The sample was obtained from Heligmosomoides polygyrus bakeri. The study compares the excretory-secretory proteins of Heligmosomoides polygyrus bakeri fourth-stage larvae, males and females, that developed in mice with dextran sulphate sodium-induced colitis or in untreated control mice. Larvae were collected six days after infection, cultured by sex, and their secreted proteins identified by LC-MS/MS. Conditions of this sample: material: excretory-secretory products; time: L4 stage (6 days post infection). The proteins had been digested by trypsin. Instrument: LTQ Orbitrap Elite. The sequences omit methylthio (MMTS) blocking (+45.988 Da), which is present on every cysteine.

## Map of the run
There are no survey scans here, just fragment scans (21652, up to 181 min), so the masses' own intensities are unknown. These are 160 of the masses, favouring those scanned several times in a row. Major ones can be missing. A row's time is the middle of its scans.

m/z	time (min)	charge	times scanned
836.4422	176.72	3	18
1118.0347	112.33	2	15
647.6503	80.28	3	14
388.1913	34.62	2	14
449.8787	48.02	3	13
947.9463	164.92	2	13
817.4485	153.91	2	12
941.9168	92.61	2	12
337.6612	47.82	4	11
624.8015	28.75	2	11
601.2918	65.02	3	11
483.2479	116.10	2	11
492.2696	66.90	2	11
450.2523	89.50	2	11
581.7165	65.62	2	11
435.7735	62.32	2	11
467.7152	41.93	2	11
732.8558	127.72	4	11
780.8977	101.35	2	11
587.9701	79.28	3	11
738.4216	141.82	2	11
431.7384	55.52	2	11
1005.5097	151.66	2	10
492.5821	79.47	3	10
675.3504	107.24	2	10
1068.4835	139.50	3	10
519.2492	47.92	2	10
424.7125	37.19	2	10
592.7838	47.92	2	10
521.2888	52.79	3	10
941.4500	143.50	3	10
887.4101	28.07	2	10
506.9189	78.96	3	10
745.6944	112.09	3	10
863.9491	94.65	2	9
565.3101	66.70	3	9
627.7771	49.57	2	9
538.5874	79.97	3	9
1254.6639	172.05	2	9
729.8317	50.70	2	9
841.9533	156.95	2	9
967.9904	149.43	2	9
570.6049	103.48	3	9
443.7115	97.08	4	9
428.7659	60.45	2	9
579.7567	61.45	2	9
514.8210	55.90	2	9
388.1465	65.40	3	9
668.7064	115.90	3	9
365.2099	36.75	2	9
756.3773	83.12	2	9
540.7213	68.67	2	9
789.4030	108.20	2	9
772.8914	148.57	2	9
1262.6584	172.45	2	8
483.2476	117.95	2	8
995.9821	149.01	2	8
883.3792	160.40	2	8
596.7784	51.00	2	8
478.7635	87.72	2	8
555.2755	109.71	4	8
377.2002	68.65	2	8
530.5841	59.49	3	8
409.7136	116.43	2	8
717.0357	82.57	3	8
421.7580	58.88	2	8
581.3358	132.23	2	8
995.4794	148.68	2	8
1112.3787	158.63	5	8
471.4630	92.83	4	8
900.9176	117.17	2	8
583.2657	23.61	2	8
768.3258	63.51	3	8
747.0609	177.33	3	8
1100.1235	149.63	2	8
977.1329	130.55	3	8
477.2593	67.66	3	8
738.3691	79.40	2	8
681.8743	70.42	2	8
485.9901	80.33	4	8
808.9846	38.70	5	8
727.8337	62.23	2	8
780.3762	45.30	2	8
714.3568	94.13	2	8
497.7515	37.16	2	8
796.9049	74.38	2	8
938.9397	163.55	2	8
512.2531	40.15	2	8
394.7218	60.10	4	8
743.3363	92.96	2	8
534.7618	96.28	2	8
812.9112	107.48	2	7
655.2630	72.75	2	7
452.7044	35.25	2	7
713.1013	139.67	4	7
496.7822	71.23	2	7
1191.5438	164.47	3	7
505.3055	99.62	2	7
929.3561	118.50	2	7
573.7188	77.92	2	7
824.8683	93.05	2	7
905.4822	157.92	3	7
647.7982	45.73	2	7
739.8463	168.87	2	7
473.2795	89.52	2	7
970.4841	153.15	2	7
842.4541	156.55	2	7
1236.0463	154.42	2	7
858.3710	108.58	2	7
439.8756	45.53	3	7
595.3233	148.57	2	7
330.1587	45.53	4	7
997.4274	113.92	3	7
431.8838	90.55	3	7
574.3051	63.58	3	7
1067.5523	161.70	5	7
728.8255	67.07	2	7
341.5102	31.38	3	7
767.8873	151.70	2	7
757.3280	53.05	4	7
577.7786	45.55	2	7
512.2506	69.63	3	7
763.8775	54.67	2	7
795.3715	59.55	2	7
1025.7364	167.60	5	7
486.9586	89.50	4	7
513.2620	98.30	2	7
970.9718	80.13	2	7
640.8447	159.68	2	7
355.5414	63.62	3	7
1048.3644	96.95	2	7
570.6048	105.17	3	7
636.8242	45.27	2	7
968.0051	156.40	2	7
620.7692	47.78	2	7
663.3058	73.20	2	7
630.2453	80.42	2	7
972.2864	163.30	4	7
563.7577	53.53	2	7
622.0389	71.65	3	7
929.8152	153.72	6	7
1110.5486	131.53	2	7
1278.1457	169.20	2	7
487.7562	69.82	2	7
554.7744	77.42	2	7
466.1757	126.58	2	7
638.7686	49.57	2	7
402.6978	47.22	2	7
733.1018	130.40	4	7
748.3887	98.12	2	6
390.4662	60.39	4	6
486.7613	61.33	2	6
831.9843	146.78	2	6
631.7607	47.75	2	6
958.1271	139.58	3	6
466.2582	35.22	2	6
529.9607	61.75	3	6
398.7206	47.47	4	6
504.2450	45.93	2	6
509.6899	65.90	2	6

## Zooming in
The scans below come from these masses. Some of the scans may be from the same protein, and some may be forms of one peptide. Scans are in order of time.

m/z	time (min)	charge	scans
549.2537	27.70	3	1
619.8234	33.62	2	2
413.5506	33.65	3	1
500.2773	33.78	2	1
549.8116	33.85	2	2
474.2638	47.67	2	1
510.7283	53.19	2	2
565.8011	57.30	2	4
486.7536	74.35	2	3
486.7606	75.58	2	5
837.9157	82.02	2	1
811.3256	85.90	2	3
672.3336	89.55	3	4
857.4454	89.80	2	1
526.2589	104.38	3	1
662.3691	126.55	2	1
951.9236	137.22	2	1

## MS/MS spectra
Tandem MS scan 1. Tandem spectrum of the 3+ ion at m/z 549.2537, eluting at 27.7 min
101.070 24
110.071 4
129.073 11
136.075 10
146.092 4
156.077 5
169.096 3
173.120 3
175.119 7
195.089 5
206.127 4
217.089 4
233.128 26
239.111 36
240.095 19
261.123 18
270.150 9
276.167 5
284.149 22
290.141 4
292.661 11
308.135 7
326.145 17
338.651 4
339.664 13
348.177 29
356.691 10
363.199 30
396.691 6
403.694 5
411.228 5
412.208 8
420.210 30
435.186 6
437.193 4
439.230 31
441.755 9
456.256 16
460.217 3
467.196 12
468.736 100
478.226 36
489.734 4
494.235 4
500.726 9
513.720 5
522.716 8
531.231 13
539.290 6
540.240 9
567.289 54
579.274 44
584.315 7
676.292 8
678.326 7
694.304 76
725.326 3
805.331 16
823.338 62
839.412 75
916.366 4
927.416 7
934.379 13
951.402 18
Fragment matches:
ion	m/z
y1+ +R	175.119
y2+ +T	276.167
y3+ +S	363.199
y4+ +D	478.226
y5+ +T	579.274
y5++	290.141
y6+ +D	694.304
y7+ +E	823.338
y8+ +Q	951.402
y9++ +Q	540.240
b2+ +TH	239.111
b3+ +S	326.145
b4+ +L	439.230
b5+ +Q	567.289
b5++	284.149
b6++ +Q	348.177
b7++ +Q	412.208
y4-H2O+	460.217
y6-H2O+	676.292
y6-H2O++	338.651
y7-H2O+	805.331
y8-NH3+	934.379
y8-H2O++	467.196
y9-H2O++	531.231
b3-H2O+	308.135
b6-NH3+	678.326
b6-NH3++	339.664
b7-NH3++	403.694
Q immonium	101.070
H immonium	110.071
Leading candidate: THSLQQQEDTDSTR
Match probability: 0.99
Other candidates: none in contention

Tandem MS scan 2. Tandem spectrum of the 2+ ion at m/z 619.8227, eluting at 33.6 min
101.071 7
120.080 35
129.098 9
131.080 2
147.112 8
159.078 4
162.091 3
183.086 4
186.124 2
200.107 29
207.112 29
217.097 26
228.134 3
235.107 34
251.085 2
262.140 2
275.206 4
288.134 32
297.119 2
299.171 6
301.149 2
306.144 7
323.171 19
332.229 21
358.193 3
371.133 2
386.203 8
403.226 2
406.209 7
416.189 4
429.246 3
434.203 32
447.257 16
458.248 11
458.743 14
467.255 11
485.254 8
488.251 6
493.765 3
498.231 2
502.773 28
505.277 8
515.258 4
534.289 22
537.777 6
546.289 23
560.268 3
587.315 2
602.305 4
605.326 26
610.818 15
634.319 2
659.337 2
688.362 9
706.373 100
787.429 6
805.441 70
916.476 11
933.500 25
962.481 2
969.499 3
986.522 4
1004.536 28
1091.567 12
Fragment matches:
ion	m/z
y1+ +K	147.112
y2+ +K	275.206
y3+ +G	332.229
y4+ +N(+0.98)	447.257
y5+ +S	534.289
y6+ +A	605.326
y7+ +T	706.373
y8+ +V	805.441
y8++	403.226
y9+ +Q	933.500
y9++	467.255
y10+ +A	1004.536
y10++	502.773
y11+ +S	1091.567
y11++	546.289
b2+ +FS	235.107
b3+ +A	306.144
b4+ +Q	434.203
b6+ +VT	634.319
y4-H2O+	429.246
y6-H2O+	587.315
y7-H2O+	688.362
y8-H2O+	787.429
y9-NH3+	916.476
y9-H2O++	458.248
y9-NH3++	458.743
y10-H2O+	986.522
y10-H2O++	493.765
y11-NH3++	537.777
b2-H2O+	217.097
b3-H2O+	288.134
b4-H2O+	416.189
b5-H2O+	515.258
a2+	207.112
a4+	406.209
precursor-H2O++	610.818
int(SA-CO)	131.080
int(SA)	159.078
int(GK)	186.124
int(QV)	228.134
int(AQV)	299.171
int(N(+0.98)GK)	301.149
int(SAQV)	386.203
Q immonium	101.071
F immonium	120.080
Leading candidate: FSAQVTASN(+0.98)GKK
Match probability: 0.99
Other candidates: none in contention

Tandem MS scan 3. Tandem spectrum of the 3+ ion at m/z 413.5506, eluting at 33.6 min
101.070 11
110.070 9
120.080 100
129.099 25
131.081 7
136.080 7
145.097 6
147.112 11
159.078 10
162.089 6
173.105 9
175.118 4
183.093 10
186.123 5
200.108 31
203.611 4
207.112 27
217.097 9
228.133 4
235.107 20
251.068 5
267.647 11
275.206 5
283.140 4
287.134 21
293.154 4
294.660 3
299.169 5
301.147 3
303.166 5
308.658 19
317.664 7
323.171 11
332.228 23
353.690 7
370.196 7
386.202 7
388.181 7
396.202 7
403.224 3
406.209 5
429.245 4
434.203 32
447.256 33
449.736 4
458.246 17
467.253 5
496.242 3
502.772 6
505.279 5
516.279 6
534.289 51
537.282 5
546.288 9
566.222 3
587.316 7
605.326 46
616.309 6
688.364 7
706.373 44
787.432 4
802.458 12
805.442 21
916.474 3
The same neutral mass as scan 2, in a different charge state and at about the same time. Recurring here: scan 2's y5+, y6+, y7+, y8+, y8++, y9++, y10++ and y11++.
Fragment matches:
ion	m/z
y1+ +K	147.112
y2+ +K	275.206
y3+ +G	332.228
y4+ +N(+0.98)	447.256
y5+ +S	534.289
y5++	267.647
y6+ +A	605.326
y6++	303.166
y7+ +T	706.373
y7++	353.690
y8+ +V	805.442
y8++	403.224
y9++ +Q	467.253
y10++ +A	502.772
y11++ +S	546.288
b2+ +FS	235.107
b4+ +AQ	434.203
y4-H2O+	429.245
y5-H2O+	516.279
y6-H2O+	587.316
y7-H2O+	688.364
y8-H2O+	787.432
y9-NH3+	916.474
y9-H2O++	458.246
y11-H2O++	537.282
b2-H2O+	217.097
b6-H2O+	616.309
a2+	207.112
a4+	406.209
int(GK)	186.123
int(QV)	228.133
int(SAQ)	287.134
int(AQV)	299.169
int(SAQV)	386.202
int(SN(+0.98)GK)	388.181
Q immonium	101.070
F immonium	120.080
Leading candidate: FSAQVTASN(+0.98)GKK
Match probability: 0.99
Other candidates: none in contention

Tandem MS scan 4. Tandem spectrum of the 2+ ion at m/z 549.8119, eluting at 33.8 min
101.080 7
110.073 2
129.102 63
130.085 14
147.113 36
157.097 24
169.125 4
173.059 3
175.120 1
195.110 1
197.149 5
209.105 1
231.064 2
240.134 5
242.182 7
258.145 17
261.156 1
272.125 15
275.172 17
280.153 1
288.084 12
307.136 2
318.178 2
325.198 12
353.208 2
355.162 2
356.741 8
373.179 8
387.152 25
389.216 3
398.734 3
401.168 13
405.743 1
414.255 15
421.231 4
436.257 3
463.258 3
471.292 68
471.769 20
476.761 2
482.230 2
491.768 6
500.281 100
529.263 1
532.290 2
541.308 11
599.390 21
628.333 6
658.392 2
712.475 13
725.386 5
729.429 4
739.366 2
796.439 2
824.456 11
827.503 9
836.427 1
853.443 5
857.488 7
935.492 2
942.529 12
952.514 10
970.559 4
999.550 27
Fragment matches:
ion	m/z
y1+ +K	147.113
y2+ +Q	275.172
y4+ +PV	471.292
y5+ +K	599.390
y6+ +L	712.475
y6++	356.741
y7+ +D	827.503
y7++	414.255
y8+ +D	942.529
y8++	471.769
y9+ +G	999.550
y9++	500.281
b2+ +VG	157.097
b3+ +D	272.125
b4+ +D	387.152
b6+ +LK	628.333
b7+ +P	725.386
b8+ +V	824.456
b9+ +Q	952.514
b9++	476.761
y1-NH3+	130.085
y2-NH3+	258.145
y7-NH3++	405.743
y8-NH3++	463.258
y9-NH3++	491.768
b5-H2O+	482.230
b9-NH3+	935.492
a2+	129.102
int(DD)	231.064
int(GDD)	288.084
int(GDDL)	401.168
Leading candidate: VGDDLKPVQK
Match probability: 0.99
Other candidates: none in contention

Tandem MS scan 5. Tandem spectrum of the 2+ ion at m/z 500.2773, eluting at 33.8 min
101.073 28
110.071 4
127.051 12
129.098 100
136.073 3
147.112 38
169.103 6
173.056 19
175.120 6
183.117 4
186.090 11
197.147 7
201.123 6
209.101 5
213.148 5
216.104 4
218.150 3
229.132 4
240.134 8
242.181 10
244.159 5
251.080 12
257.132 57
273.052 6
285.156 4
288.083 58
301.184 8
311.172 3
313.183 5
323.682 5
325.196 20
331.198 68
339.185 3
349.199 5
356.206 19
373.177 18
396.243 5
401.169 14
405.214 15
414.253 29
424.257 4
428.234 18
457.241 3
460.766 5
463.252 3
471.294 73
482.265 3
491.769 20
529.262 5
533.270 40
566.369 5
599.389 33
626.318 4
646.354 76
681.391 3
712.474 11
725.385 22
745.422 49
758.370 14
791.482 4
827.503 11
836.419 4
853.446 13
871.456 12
Compared with scan 4, the neutral mass is about 99.07 Da lighter. The peaks in common include scan 4's y1+, y4+, y5+, y6+, y7+ and y7++. Moved by the same mass: scan 4's b3+ to 173.056 (b2+ here), b4+ to 288.083 (b3+ here), b6+ to 529.262 (b5+ here), b7+ to 626.318 (b6+ here), b8+ to 725.385 (b7+ here).
Fragment matches:
ion	m/z
y1+ +K	147.112
y4+ +PVQ	471.294
y5+ +K	599.389
y6+ +L	712.474
y7+ +D	827.503
y7++	414.253
b2+ +GD	173.056
b3+ +D	288.083
b4+ +L	401.169
b5+ +K	529.262
b6+ +P	626.318
b7+ +V	725.385
b8+ +Q	853.446
y8-NH3++	463.252
b8-NH3+	836.419
precursor-NH3++	491.769
Leading candidate: GDDLKPVQK
Match probability: 0.99
Other candidates: none in contention

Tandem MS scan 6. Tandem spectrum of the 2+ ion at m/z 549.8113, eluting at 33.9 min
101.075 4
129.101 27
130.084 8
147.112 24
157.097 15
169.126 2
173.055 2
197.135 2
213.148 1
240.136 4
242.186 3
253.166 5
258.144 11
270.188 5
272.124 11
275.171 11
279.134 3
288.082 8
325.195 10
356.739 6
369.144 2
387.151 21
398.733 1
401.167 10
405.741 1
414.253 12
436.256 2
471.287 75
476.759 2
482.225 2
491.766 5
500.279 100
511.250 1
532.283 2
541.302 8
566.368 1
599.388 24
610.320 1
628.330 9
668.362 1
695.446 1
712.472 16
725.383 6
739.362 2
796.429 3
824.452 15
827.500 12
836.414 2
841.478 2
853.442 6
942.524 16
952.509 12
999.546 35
Same precursor as scan 4 and at about the same time. The peaks in common include that scan's y5+, y6+, y6++, y7+, y7++, y8+, y9+ and y9++.
Fragment matches:
ion	m/z
y1+ +K	147.112
y2+ +Q	275.171
y5+ +KPV	599.388
y6+ +L	712.472
y6++	356.739
y7+ +D	827.500
y7++	414.253
y8+ +D	942.524
y9+ +G	999.546
y9++	500.279
b2+ +VG	157.097
b3+ +D	272.124
b4+ +D	387.151
b6+ +LK	628.330
b7+ +P	725.383
b8+ +V	824.452
b9+ +Q	952.509
b9++	476.759
y1-NH3+	130.084
y2-NH3+	258.144
y6-NH3+	695.446
y7-NH3++	405.741
y9-NH3++	491.766
b4-H2O+	369.144
b5-H2O+	482.225
b6-H2O+	610.320
a2+	129.101
precursor-NH3++	541.302
int(GD)	173.055
int(LK)	242.186
int(GDD)	288.082
int(GDDL)	401.167
Leading candidate: VGDDLKPVQK
Match probability: 0.99
Other candidates: none in contention

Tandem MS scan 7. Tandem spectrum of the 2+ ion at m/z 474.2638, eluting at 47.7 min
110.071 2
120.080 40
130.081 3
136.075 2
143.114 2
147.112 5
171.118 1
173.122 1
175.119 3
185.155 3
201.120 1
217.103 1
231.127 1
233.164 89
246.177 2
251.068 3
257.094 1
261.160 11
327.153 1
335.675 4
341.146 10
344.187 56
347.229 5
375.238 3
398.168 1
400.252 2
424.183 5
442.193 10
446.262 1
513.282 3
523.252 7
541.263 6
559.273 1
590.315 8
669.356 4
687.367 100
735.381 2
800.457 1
Fragment matches:
ion	m/z
y1+ +K	147.112
y3+ +TV	347.229
y5+ +NE	590.315
y6+ +P	687.367
y6++	344.187
y7+ +I	800.457
b2+ +FI	261.160
y6-H2O+	669.356
y6-NH3++	335.675
a2+	233.164
int(PNE)	341.146
int(PNET)	442.193
int(PNETV)	541.263
F immonium	120.080
Leading candidate: FIPNETVK
Match probability: 0.95
Other candidates: none in contention

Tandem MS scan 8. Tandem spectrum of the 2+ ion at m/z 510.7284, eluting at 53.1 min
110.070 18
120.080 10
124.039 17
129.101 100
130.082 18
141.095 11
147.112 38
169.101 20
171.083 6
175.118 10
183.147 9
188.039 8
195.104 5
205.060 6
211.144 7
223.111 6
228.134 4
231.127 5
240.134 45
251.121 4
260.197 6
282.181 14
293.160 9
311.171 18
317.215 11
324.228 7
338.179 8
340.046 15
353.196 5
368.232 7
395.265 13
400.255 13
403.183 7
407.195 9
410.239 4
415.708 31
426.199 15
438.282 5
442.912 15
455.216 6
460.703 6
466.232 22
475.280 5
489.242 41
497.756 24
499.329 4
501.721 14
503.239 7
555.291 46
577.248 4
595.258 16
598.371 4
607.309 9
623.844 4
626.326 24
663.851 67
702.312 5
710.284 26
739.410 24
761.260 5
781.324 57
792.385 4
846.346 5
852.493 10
Fragment matches:
ion	m/z
y1+ +K	147.112
y2+ +L	260.197
y3+ +G	317.215
y5+ +EC	595.258
y6+ +D	710.284
y7+ +A	781.324
y8++ +K	455.216
b2+ +(-17.03)-QK	240.134
b3+ +A	311.171
b4+ +D	426.199
b7+ +ECG	761.260
y1-H2O+	129.101
y5-H2O+	577.248
b3-H2O+	293.160
precursor-H2O++	501.721
Leading candidate: (-17.03)-QKADECGLK
Match probability: 0.99
Other candidates: none in contention

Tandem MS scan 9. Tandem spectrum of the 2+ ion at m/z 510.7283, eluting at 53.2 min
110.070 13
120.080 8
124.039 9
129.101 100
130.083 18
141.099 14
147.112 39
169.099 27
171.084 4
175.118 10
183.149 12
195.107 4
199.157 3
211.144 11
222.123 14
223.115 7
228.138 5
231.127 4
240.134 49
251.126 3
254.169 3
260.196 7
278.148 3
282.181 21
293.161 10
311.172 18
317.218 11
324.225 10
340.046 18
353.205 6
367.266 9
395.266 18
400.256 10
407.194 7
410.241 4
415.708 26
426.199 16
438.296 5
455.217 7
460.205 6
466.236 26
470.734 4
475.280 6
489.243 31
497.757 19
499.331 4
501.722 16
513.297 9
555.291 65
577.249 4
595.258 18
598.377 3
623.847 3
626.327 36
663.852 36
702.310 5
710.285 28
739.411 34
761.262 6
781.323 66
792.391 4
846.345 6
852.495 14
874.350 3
The same precursor as scan 8 and at about the same time. The peaks in common include that scan's b7+, y1+, y2+, y3+, y5+, y6+, y7+ and y8++.
Fragment matches:
ion	m/z
y1+ +K	147.112
y2+ +L	260.196
y3+ +G	317.218
y5+ +EC	595.258
y6+ +D	710.285
y7+ +A	781.323
y8++ +K	455.217
b2+ +(-17.03)-QK	240.134
b3+ +A	311.172
b4+ +D	426.199
b7+ +ECG	761.262
b8+ +L	874.350
y1-H2O+	129.101
y5-H2O+	577.249
b2-H2O+	222.123
b3-H2O+	293.161
a8+	846.345
precursor-H2O++	501.722
Leading candidate: (-17.03)-QKADECGLK
Match probability: 0.99
Other candidates: none in contention

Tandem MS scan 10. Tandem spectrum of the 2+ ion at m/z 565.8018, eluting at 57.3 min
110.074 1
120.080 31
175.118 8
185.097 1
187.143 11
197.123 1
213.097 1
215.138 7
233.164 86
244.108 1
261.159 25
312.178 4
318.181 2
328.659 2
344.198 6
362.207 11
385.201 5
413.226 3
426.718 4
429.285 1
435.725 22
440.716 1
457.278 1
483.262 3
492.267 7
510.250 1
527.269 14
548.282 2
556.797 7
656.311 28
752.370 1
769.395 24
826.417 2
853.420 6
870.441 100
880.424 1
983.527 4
Fragment matches:
ion	m/z
y1+ +R	175.118
y2+ +H	312.178
y3+ +T	413.226
y4+ +N	527.269
y5+ +E	656.311
y5++	328.659
y6+ +L	769.395
y6++	385.201
y7+ +T	870.441
y7++	435.725
y8+ +I	983.527
y8++	492.267
b2+ +FI	261.159
b3+ +T	362.207
y6-NH3+	752.370
y7-NH3+	853.420
y7-H2O++	426.718
y8-H2O++	483.262
b3-H2O+	344.198
b4-H2O+	457.278
a2+	233.164
precursor-H2O++	556.797
int(IT-CO)	187.143
int(IT)	215.138
F immonium	120.080
Leading candidate: FITLENTHR
Match probability: 0.99
Other candidates: none in contention

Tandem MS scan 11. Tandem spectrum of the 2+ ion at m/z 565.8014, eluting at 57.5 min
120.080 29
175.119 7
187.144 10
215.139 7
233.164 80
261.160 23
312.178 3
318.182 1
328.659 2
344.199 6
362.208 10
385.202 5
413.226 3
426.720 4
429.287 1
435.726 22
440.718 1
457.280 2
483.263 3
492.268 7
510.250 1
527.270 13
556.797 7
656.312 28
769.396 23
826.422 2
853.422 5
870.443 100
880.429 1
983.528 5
Same precursor as scan 10 and at about the same time. Recurring here: scan 10's y5+, y5++, y6+, y6++, y7+, y7++, y8+ and y8++.
Fragment matches:
ion	m/z
y1+ +R	175.119
y2+ +H	312.178
y3+ +T	413.226
y4+ +N	527.270
y5+ +E	656.312
y5++	328.659
y6+ +L	769.396
y6++	385.202
y7+ +T	870.443
y7++	435.726
y8+ +I	983.528
y8++	492.268
b2+ +FI	261.160
b3+ +T	362.208
y7-NH3+	853.422
y7-H2O++	426.720
y8-H2O++	483.263
b3-H2O+	344.199
b4-H2O+	457.280
a2+	233.164
precursor-H2O++	556.797
int(IT-CO)	187.144
int(IT)	215.139
F immonium	120.080
Leading candidate: FITLENTHR
Match probability: 0.99
Other candidates: none in contention

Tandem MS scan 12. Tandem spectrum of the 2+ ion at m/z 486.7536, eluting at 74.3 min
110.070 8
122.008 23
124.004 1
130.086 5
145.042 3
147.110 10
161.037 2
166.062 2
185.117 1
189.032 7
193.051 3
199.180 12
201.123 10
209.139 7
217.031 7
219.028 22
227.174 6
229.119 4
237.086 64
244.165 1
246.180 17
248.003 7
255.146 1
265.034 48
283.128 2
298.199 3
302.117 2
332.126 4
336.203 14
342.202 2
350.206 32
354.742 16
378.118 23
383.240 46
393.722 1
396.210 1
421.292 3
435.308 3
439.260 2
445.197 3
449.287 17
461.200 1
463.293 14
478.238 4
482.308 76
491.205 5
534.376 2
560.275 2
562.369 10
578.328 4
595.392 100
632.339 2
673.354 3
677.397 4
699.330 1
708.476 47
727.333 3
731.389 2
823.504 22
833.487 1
Fragment matches:
ion	m/z
y2+ +VK	246.180
y3+ +H	383.240
y4+ +V	482.308
y5+ +I	595.392
y5++	298.199
y6+ +I	708.476
y6++	354.742
y7+ +D	823.504
b2+ +CD	265.034
b3+ +I	378.118
b6+ +IVH	727.333
y1-NH3+	130.086
a1+	122.008
a6+	699.330
precursor-NH3++	478.238
int(II-CO)	199.180
int(DI-CO)	201.123
int(II)	227.174
int(DI)	229.119
int(VHV)	336.203
int(DII)	342.202
int(IVHV)	449.287
H immonium	110.070
Leading candidate: CDIIVHVK
Match probability: 0.99
Other candidates: none in contention

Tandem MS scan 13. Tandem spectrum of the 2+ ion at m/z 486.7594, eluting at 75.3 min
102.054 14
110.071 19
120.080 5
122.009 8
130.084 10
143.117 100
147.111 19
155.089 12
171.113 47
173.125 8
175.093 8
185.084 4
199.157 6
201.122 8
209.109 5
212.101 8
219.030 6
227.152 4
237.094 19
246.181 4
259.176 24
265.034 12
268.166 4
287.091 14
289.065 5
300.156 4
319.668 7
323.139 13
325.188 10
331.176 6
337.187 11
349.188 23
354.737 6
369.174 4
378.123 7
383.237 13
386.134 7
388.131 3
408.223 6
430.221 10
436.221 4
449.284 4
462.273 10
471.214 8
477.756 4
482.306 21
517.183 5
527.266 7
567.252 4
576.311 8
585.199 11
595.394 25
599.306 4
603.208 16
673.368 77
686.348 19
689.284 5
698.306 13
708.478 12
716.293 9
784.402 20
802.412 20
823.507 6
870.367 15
The same precursor as scan 12. Shared peaks include scan 12's b2+, y2+, y3+, y4+, y5+, y6+, y6++ and y7+.
Fragment matches:
ion	m/z
y1+ +K	147.111
y2+ +V	246.181
y3+ +H	383.237
y4+ +V	482.306
y5+ +I	595.394
y6+ +I	708.478
y6++	354.737
y7+ +D	823.507
b2+ +CD	265.034
y1-NH3+	130.084
a1+	122.009
precursor-H2O++	477.756
H immonium	110.071
Leading candidate: CDIIVHVK
Match probability: 0.90
Other candidates: none in contention

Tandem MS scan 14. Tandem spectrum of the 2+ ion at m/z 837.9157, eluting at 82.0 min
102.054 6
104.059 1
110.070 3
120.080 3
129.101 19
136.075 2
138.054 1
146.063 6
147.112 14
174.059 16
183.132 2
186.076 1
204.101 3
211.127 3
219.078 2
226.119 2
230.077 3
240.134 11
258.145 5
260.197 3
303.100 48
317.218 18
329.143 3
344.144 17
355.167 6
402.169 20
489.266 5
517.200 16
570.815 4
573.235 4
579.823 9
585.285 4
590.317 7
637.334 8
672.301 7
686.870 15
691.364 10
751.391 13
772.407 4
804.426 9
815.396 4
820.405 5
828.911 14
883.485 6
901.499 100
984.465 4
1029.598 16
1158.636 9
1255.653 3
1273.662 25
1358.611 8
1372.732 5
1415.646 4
Fragment matches:
ion	m/z
y1+ +K	147.112
y2+ +I	260.197
y3+ +G	317.218
y5+ +GD	489.266
y6+ +T	590.317
y7+ +T	691.364
y9+ +PI	901.499
y10+ +K	1029.598
y11+ +E	1158.636
y11++	579.823
y12+ +D	1273.662
y12++	637.334
y13+ +V	1372.732
y13++	686.870
y14++ +E	751.391
b1+ +(+42.01)-M	174.059
b2+ +E	303.100
b3+ +V	402.169
b4+ +D	517.200
b8+	984.465
b12+	1358.611
b13+ +G	1415.646
y1-H2O+	129.101
y9-H2O+	883.485
y11-H2O++	570.815
y12-H2O+	1255.653
a1+	146.063
precursor-H2O++	828.911
int(GDG)	230.077
int(EK-H2O)	240.134
int(EK)	258.145
int(EVD)	344.144
int(PITTGD)	585.285
E immonium	102.054
Leading candidate: (+42.01)-MEVDEKPITTGDGIK
Match probability: 0.99
Other candidates: none in contention

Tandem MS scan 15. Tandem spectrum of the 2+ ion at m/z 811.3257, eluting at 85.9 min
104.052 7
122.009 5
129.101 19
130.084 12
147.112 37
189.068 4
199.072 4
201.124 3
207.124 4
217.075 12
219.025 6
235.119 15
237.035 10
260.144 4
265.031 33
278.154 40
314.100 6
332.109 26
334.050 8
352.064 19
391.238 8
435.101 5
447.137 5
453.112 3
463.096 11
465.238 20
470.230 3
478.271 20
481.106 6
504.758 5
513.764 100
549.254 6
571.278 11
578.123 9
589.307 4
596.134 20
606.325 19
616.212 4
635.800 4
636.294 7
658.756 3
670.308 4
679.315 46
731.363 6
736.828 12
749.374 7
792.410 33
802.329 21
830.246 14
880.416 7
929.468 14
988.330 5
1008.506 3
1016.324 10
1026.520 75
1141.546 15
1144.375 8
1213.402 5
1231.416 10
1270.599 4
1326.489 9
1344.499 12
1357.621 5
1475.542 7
Fragment matches:
ion	m/z
y1+ +K	147.112
y2+ +M	278.154
y3+ +L	391.238
y4+ +S	478.271
y5+ +Q	606.325
y6+ +W	792.410
y7+ +H	929.468
y7++	465.238
y8+ +P	1026.520
y8++	513.764
y9+ +D	1141.546
y9++	571.278
y10+ +E	1270.599
y10++	635.800
y11+ +S	1357.621
y11++	679.315
y12++ +D	736.828
b2+ +CD	265.031
b3+ +S	352.064
b4+ +E	481.106
b5+ +D	596.134
b7+ +PH	830.246
b8+ +W	1016.324
b9+ +Q	1144.375
b10+ +S	1231.416
b10++	616.212
b11+ +L	1344.499
b12+ +M	1475.542
y1-H2O+	129.101
y2-H2O+	260.144
y5-NH3+	589.307
y8-H2O+	1008.506
y8-H2O++	504.758
y11-H2O++	670.308
b3-H2O+	334.050
b4-H2O+	463.096
b5-H2O+	578.123
b10-H2O+	1213.402
b11-H2O+	1326.489
a1+	122.009
a2+	237.035
a4+	453.112
a8+	988.330
precursor-H2O++	802.329
int(SL)	201.124
int(PH-CO)	207.124
int(PH)	235.119
int(DSE-H2O)	314.100
int(DSE)	332.109
int(DSED)	447.137
int(PHWQ)	549.254
int(PHWQS)	636.294
int(PHWQSL)	749.374
M immonium	104.052
Leading candidate: CDSEDPHWQSLMK
Match probability: 0.75
Other candidates: none in contention

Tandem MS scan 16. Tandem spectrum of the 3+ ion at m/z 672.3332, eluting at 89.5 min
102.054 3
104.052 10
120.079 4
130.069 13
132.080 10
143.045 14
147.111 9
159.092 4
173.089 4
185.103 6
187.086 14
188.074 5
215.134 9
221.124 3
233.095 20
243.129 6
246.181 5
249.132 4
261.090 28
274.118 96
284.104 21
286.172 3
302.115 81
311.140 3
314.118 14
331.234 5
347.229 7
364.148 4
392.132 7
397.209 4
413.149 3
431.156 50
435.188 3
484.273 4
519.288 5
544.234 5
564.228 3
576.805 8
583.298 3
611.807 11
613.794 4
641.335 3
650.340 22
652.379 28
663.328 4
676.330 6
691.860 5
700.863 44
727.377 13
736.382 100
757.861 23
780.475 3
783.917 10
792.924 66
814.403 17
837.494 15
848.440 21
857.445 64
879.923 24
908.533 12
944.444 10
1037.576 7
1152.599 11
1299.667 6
Fragment matches:
ion	m/z
y1+ +K	147.111
y2+ +V	246.181
y3+ +T	347.229
y6+ +PAH	652.379
y7+ +K	780.475
y8+ +G	837.494
y9+ +A	908.533
y10+ +E	1037.576
y10++	519.288
y11+ +D	1152.599
y11++	576.805
y12+ +F	1299.667
y12++	650.340
y13++ +T	700.863
y14++ +A	736.382
y15++ +I	792.924
y16++ +E	857.445
b2+ +DW	302.115
b3+ +E	431.156
y12-H2O++	641.335
y13-H2O++	691.860
y14-H2O++	727.377
y15-H2O++	783.917
y16-H2O++	848.440
b2-H2O+	284.104
b3-H2O+	413.149
a2+	274.118
int(TFD)	364.148
int(ATFD)	435.188
E immonium	102.054
F immonium	120.079
W immonium	159.092
Leading candidate: DWEIATFDEAGKPAHTVK
Match probability: 0.99
Other candidates: none in contention

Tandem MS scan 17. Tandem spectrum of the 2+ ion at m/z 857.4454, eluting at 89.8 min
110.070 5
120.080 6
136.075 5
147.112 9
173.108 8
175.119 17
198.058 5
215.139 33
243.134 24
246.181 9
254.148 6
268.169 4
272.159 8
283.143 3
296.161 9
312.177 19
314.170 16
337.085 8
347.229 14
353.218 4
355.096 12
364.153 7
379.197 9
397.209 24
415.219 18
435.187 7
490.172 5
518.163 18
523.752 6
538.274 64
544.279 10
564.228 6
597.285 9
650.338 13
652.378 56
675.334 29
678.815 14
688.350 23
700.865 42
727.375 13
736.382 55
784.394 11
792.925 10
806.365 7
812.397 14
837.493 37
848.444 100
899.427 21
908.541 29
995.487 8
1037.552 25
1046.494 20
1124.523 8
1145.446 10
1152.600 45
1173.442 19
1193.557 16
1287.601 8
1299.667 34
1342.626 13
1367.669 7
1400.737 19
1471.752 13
Against scan 16, the neutral mass is about 301.10 Da lighter. Recurring here: that scan's y8+, y9+, y11+, y12+, y12++, y13++, y14++ and y15++.
Fragment matches:
ion	m/z
y1+ +K	147.112
y2+ +V	246.181
y3+ +T	347.229
y6+ +PAH	652.378
y8+ +GK	837.493
y9+ +A	908.541
y11+ +DE	1152.600
y12+ +F	1299.667
y12++	650.338
y13+ +T	1400.737
y13++	700.865
y14+ +A	1471.752
y14++	736.382
y15++ +I	792.925
b2+ +EI	243.134
b3+ +A	314.170
b4+ +T	415.219
b7+ +FDE	806.365
b13+	1367.669
b15++ +TV	784.394
y14-H2O++	727.375
b3-H2O+	296.161
b4-H2O+	397.209
b5-H2O+	544.279
b13-H2O++	675.334
a2+	215.139
precursor-H2O++	848.444
int(TFD)	364.153
int(ATFD)	435.187
H immonium	110.070
F immonium	120.080
Leading candidate: EIATFDEAGKPAHTVK
Match probability: 0.99
Other candidates: none in contention

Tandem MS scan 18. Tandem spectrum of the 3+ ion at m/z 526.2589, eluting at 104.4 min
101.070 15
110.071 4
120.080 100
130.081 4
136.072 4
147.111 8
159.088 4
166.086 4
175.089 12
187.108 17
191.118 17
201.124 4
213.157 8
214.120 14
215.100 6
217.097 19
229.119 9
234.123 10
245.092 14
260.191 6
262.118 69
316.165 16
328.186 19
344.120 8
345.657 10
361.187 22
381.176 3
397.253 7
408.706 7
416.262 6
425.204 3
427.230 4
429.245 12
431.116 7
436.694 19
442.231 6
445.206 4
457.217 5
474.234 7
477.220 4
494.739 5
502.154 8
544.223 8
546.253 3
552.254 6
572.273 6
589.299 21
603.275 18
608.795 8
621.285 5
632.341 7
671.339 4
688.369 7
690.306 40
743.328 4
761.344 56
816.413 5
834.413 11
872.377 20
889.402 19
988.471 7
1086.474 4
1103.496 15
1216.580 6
Fragment matches:
ion	m/z
y1+ +K	147.111
y3+ +HI	397.253
y4+ +C	546.253
y5+ +G	603.275
y6+ +S	690.306
y6++	345.657
y7+ +A	761.344
y7++	381.176
y8+ +Q	889.402
y8++	445.206
y9+ +V	988.471
y9++	494.739
y10+ +D	1103.496
y10++	552.254
y11+ +L	1216.580
y11++	608.795
b2+ +FN	262.118
b3+ +V	361.187
b5+ +LD	589.299
b6+ +V	688.369
y7-H2O+	743.328
y8-NH3+	872.377
y8-NH3++	436.694
y10-NH3+	1086.474
b2-NH3+	245.092
b5-NH3+	572.273
b6-NH3+	671.339
a2+	234.123
int(LD-CO)	201.124
int(NV)	214.120
int(LD)	229.119
int(VLD)	328.186
int(SGCH)	431.116
int(NVLD)	442.231
Q immonium	101.070
H immonium	110.071
F immonium	120.080
Leading candidate: FNVLDVQASGCHIK
Match probability: 0.99
Other candidates: none in contention

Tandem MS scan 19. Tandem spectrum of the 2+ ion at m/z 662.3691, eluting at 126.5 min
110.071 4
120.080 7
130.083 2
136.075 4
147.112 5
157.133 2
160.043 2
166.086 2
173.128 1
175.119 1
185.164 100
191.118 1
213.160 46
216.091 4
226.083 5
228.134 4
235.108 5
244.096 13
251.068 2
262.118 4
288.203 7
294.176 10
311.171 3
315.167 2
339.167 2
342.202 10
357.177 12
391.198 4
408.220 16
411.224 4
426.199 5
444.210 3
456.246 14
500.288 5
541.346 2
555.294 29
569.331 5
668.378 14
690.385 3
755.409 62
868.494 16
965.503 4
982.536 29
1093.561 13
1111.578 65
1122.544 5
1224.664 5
Fragment matches:
ion	m/z
y1+ +K	147.112
y3+ +NF	408.220
y4+ +F	555.294
y5+ +I	668.378
y6+ +S	755.409
y7+ +I	868.494
y8+ +N	982.536
y9+ +E	1111.578
y10+ +I	1224.664
b2+ +VI	213.160
b3+ +E	342.202
b4+ +N	456.246
b5+ +I	569.331
y3-NH3+	391.198
y8-NH3+	965.503
y9-H2O+	1093.561
a2+	185.164
int(NI)	228.134
int(FN)	262.118
int(NIS)	315.167
int(IEN-H2O)	339.167
int(IEN)	357.177
int(ENIS)	444.210
F immonium	120.080
Leading candidate: VIENISIFNFK
Match probability: 0.99
Other candidates: none in contention

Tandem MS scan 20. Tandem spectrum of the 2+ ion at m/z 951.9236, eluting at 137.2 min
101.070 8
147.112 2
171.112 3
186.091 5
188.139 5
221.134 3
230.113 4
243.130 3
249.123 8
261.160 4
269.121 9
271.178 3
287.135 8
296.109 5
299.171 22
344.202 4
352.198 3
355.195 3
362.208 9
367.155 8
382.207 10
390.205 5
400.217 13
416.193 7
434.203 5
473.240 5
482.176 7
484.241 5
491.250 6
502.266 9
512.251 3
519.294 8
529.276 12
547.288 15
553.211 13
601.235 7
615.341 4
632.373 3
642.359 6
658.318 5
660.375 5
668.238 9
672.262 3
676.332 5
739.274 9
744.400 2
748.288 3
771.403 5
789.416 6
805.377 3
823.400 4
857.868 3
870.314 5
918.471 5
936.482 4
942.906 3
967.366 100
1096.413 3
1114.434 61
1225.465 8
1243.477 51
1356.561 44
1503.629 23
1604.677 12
Fragment matches:
ion	m/z
y1+ +K	147.112
y2+ +C	296.109
y4+ +DA	482.176
y5+ +A	553.211
y6+ +D	668.238
y7+ +A	739.274
y8+ +M	870.314
y9+ +P	967.366
y10+ +F	1114.434
y11+ +E	1243.477
y12+ +L	1356.561
y13+ +F	1503.629
y14+ +T	1604.677
b2+ +IG	171.112
b3+ +Q	299.171
b4+ +T	400.217
b5+ +F	547.288
b6+ +L	660.375
b7+ +E	789.416
b8+ +F	936.482
y11-H2O+	1225.465
y15-H2O++	857.868
b4-H2O+	382.207
b5-H2O+	529.276
b6-H2O+	642.359
b7-H2O+	771.403
b8-H2O+	918.471
a3+	271.178
a5+	519.294
a6+	632.373
int(QT)	230.113
int(TF)	249.123
int(FL)	261.160
int(GQT)	287.135
int(TFL)	362.208
int(FLE)	390.205
int(GQTF)	434.203
int(TFLE)	491.250
Q immonium	101.070
Leading candidate: IGQTFLEFPMADADACK
Match probability: 0.99
Other candidates: none in contention

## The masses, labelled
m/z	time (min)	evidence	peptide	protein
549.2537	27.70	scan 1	THSLQQQEDTDSTR	Intermediate filament tail domain protein (A0A3P7YBG6)
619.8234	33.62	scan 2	FSAQVTASN(+0.98)GKK	Cystatin domain-containing protein (A0A183FVV0)
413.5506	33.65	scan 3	FSAQVTASN(+0.98)GKK	Cystatin domain-containing protein (A0A183FVV0)
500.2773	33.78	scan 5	GDDLKPVQK	Cystatin domain-containing protein (A0A183FVV0)
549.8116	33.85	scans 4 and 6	VGDDLKPVQK	Cystatin domain-containing protein (A0A183FVV0)
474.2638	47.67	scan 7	FIPNETVK	ML domain-containing protein (A0A183GB67)
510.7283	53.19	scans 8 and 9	(-17.03)-QKADECGLK	Cystatin domain-containing protein (A0A183FVV0)
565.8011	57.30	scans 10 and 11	FITLENTHR	Intermediate filament tail domain protein (A0A3P7YBG6)
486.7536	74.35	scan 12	CDIIVHVK	Cystatin domain-containing protein (A0A183FVV0)
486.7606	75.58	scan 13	CDIIVHVK	Cystatin domain-containing protein (A0A183FVV0)
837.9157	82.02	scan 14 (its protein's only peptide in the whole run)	(+42.01)-MEVDEKPITTGDGIK	RuvB-like helicase (A0A3P8AMN7) (rests on one peptide)
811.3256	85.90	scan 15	CDSEDPHWQSLMK (uncertain)	-
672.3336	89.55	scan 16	DWEIATFDEAGKPAHTVK	Cystatin domain-containing protein (A0A183FVV0)
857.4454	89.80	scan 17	EIATFDEAGKPAHTVK	Cystatin domain-containing protein (A0A183FVV0)
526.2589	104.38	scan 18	FNVLDVQASGCHIK	ML domain-containing protein (A0A183GB67)
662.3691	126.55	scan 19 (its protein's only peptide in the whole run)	VIENISIFNFK	Aldo_ket_red domain-containing protein (A0A3P8AFN7) (rests on one peptide)
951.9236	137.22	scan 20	IGQTFLEFPMADADACK	ML domain-containing protein (A0A183GB67)

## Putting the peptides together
- Scans 1, 10 and 11: 2 peptides of Intermediate filament tail domain protein (HPBE_LOCUS4681, A0A3P7YBG6). These scans cover residues 396-409 and 440-448 of its 479 residues.
- Scans 2, 3, 4, 5, 6, 8, 9, 12, 13, 16 and 17: 7 peptides of Cystatin domain-containing protein (HPBE_LOCUS12496, A0A183FVV0). These scans cover residues 17-24, 31-42, 59-85 and 98-107 of its 122 residues.
- Scans 7, 18 and 20: 3 peptides of ML domain-containing protein (HPBE_LOCUS19317, A0A183GB67). These scans cover residues 33-46, 69-76 and 86-102 of its 140 residues.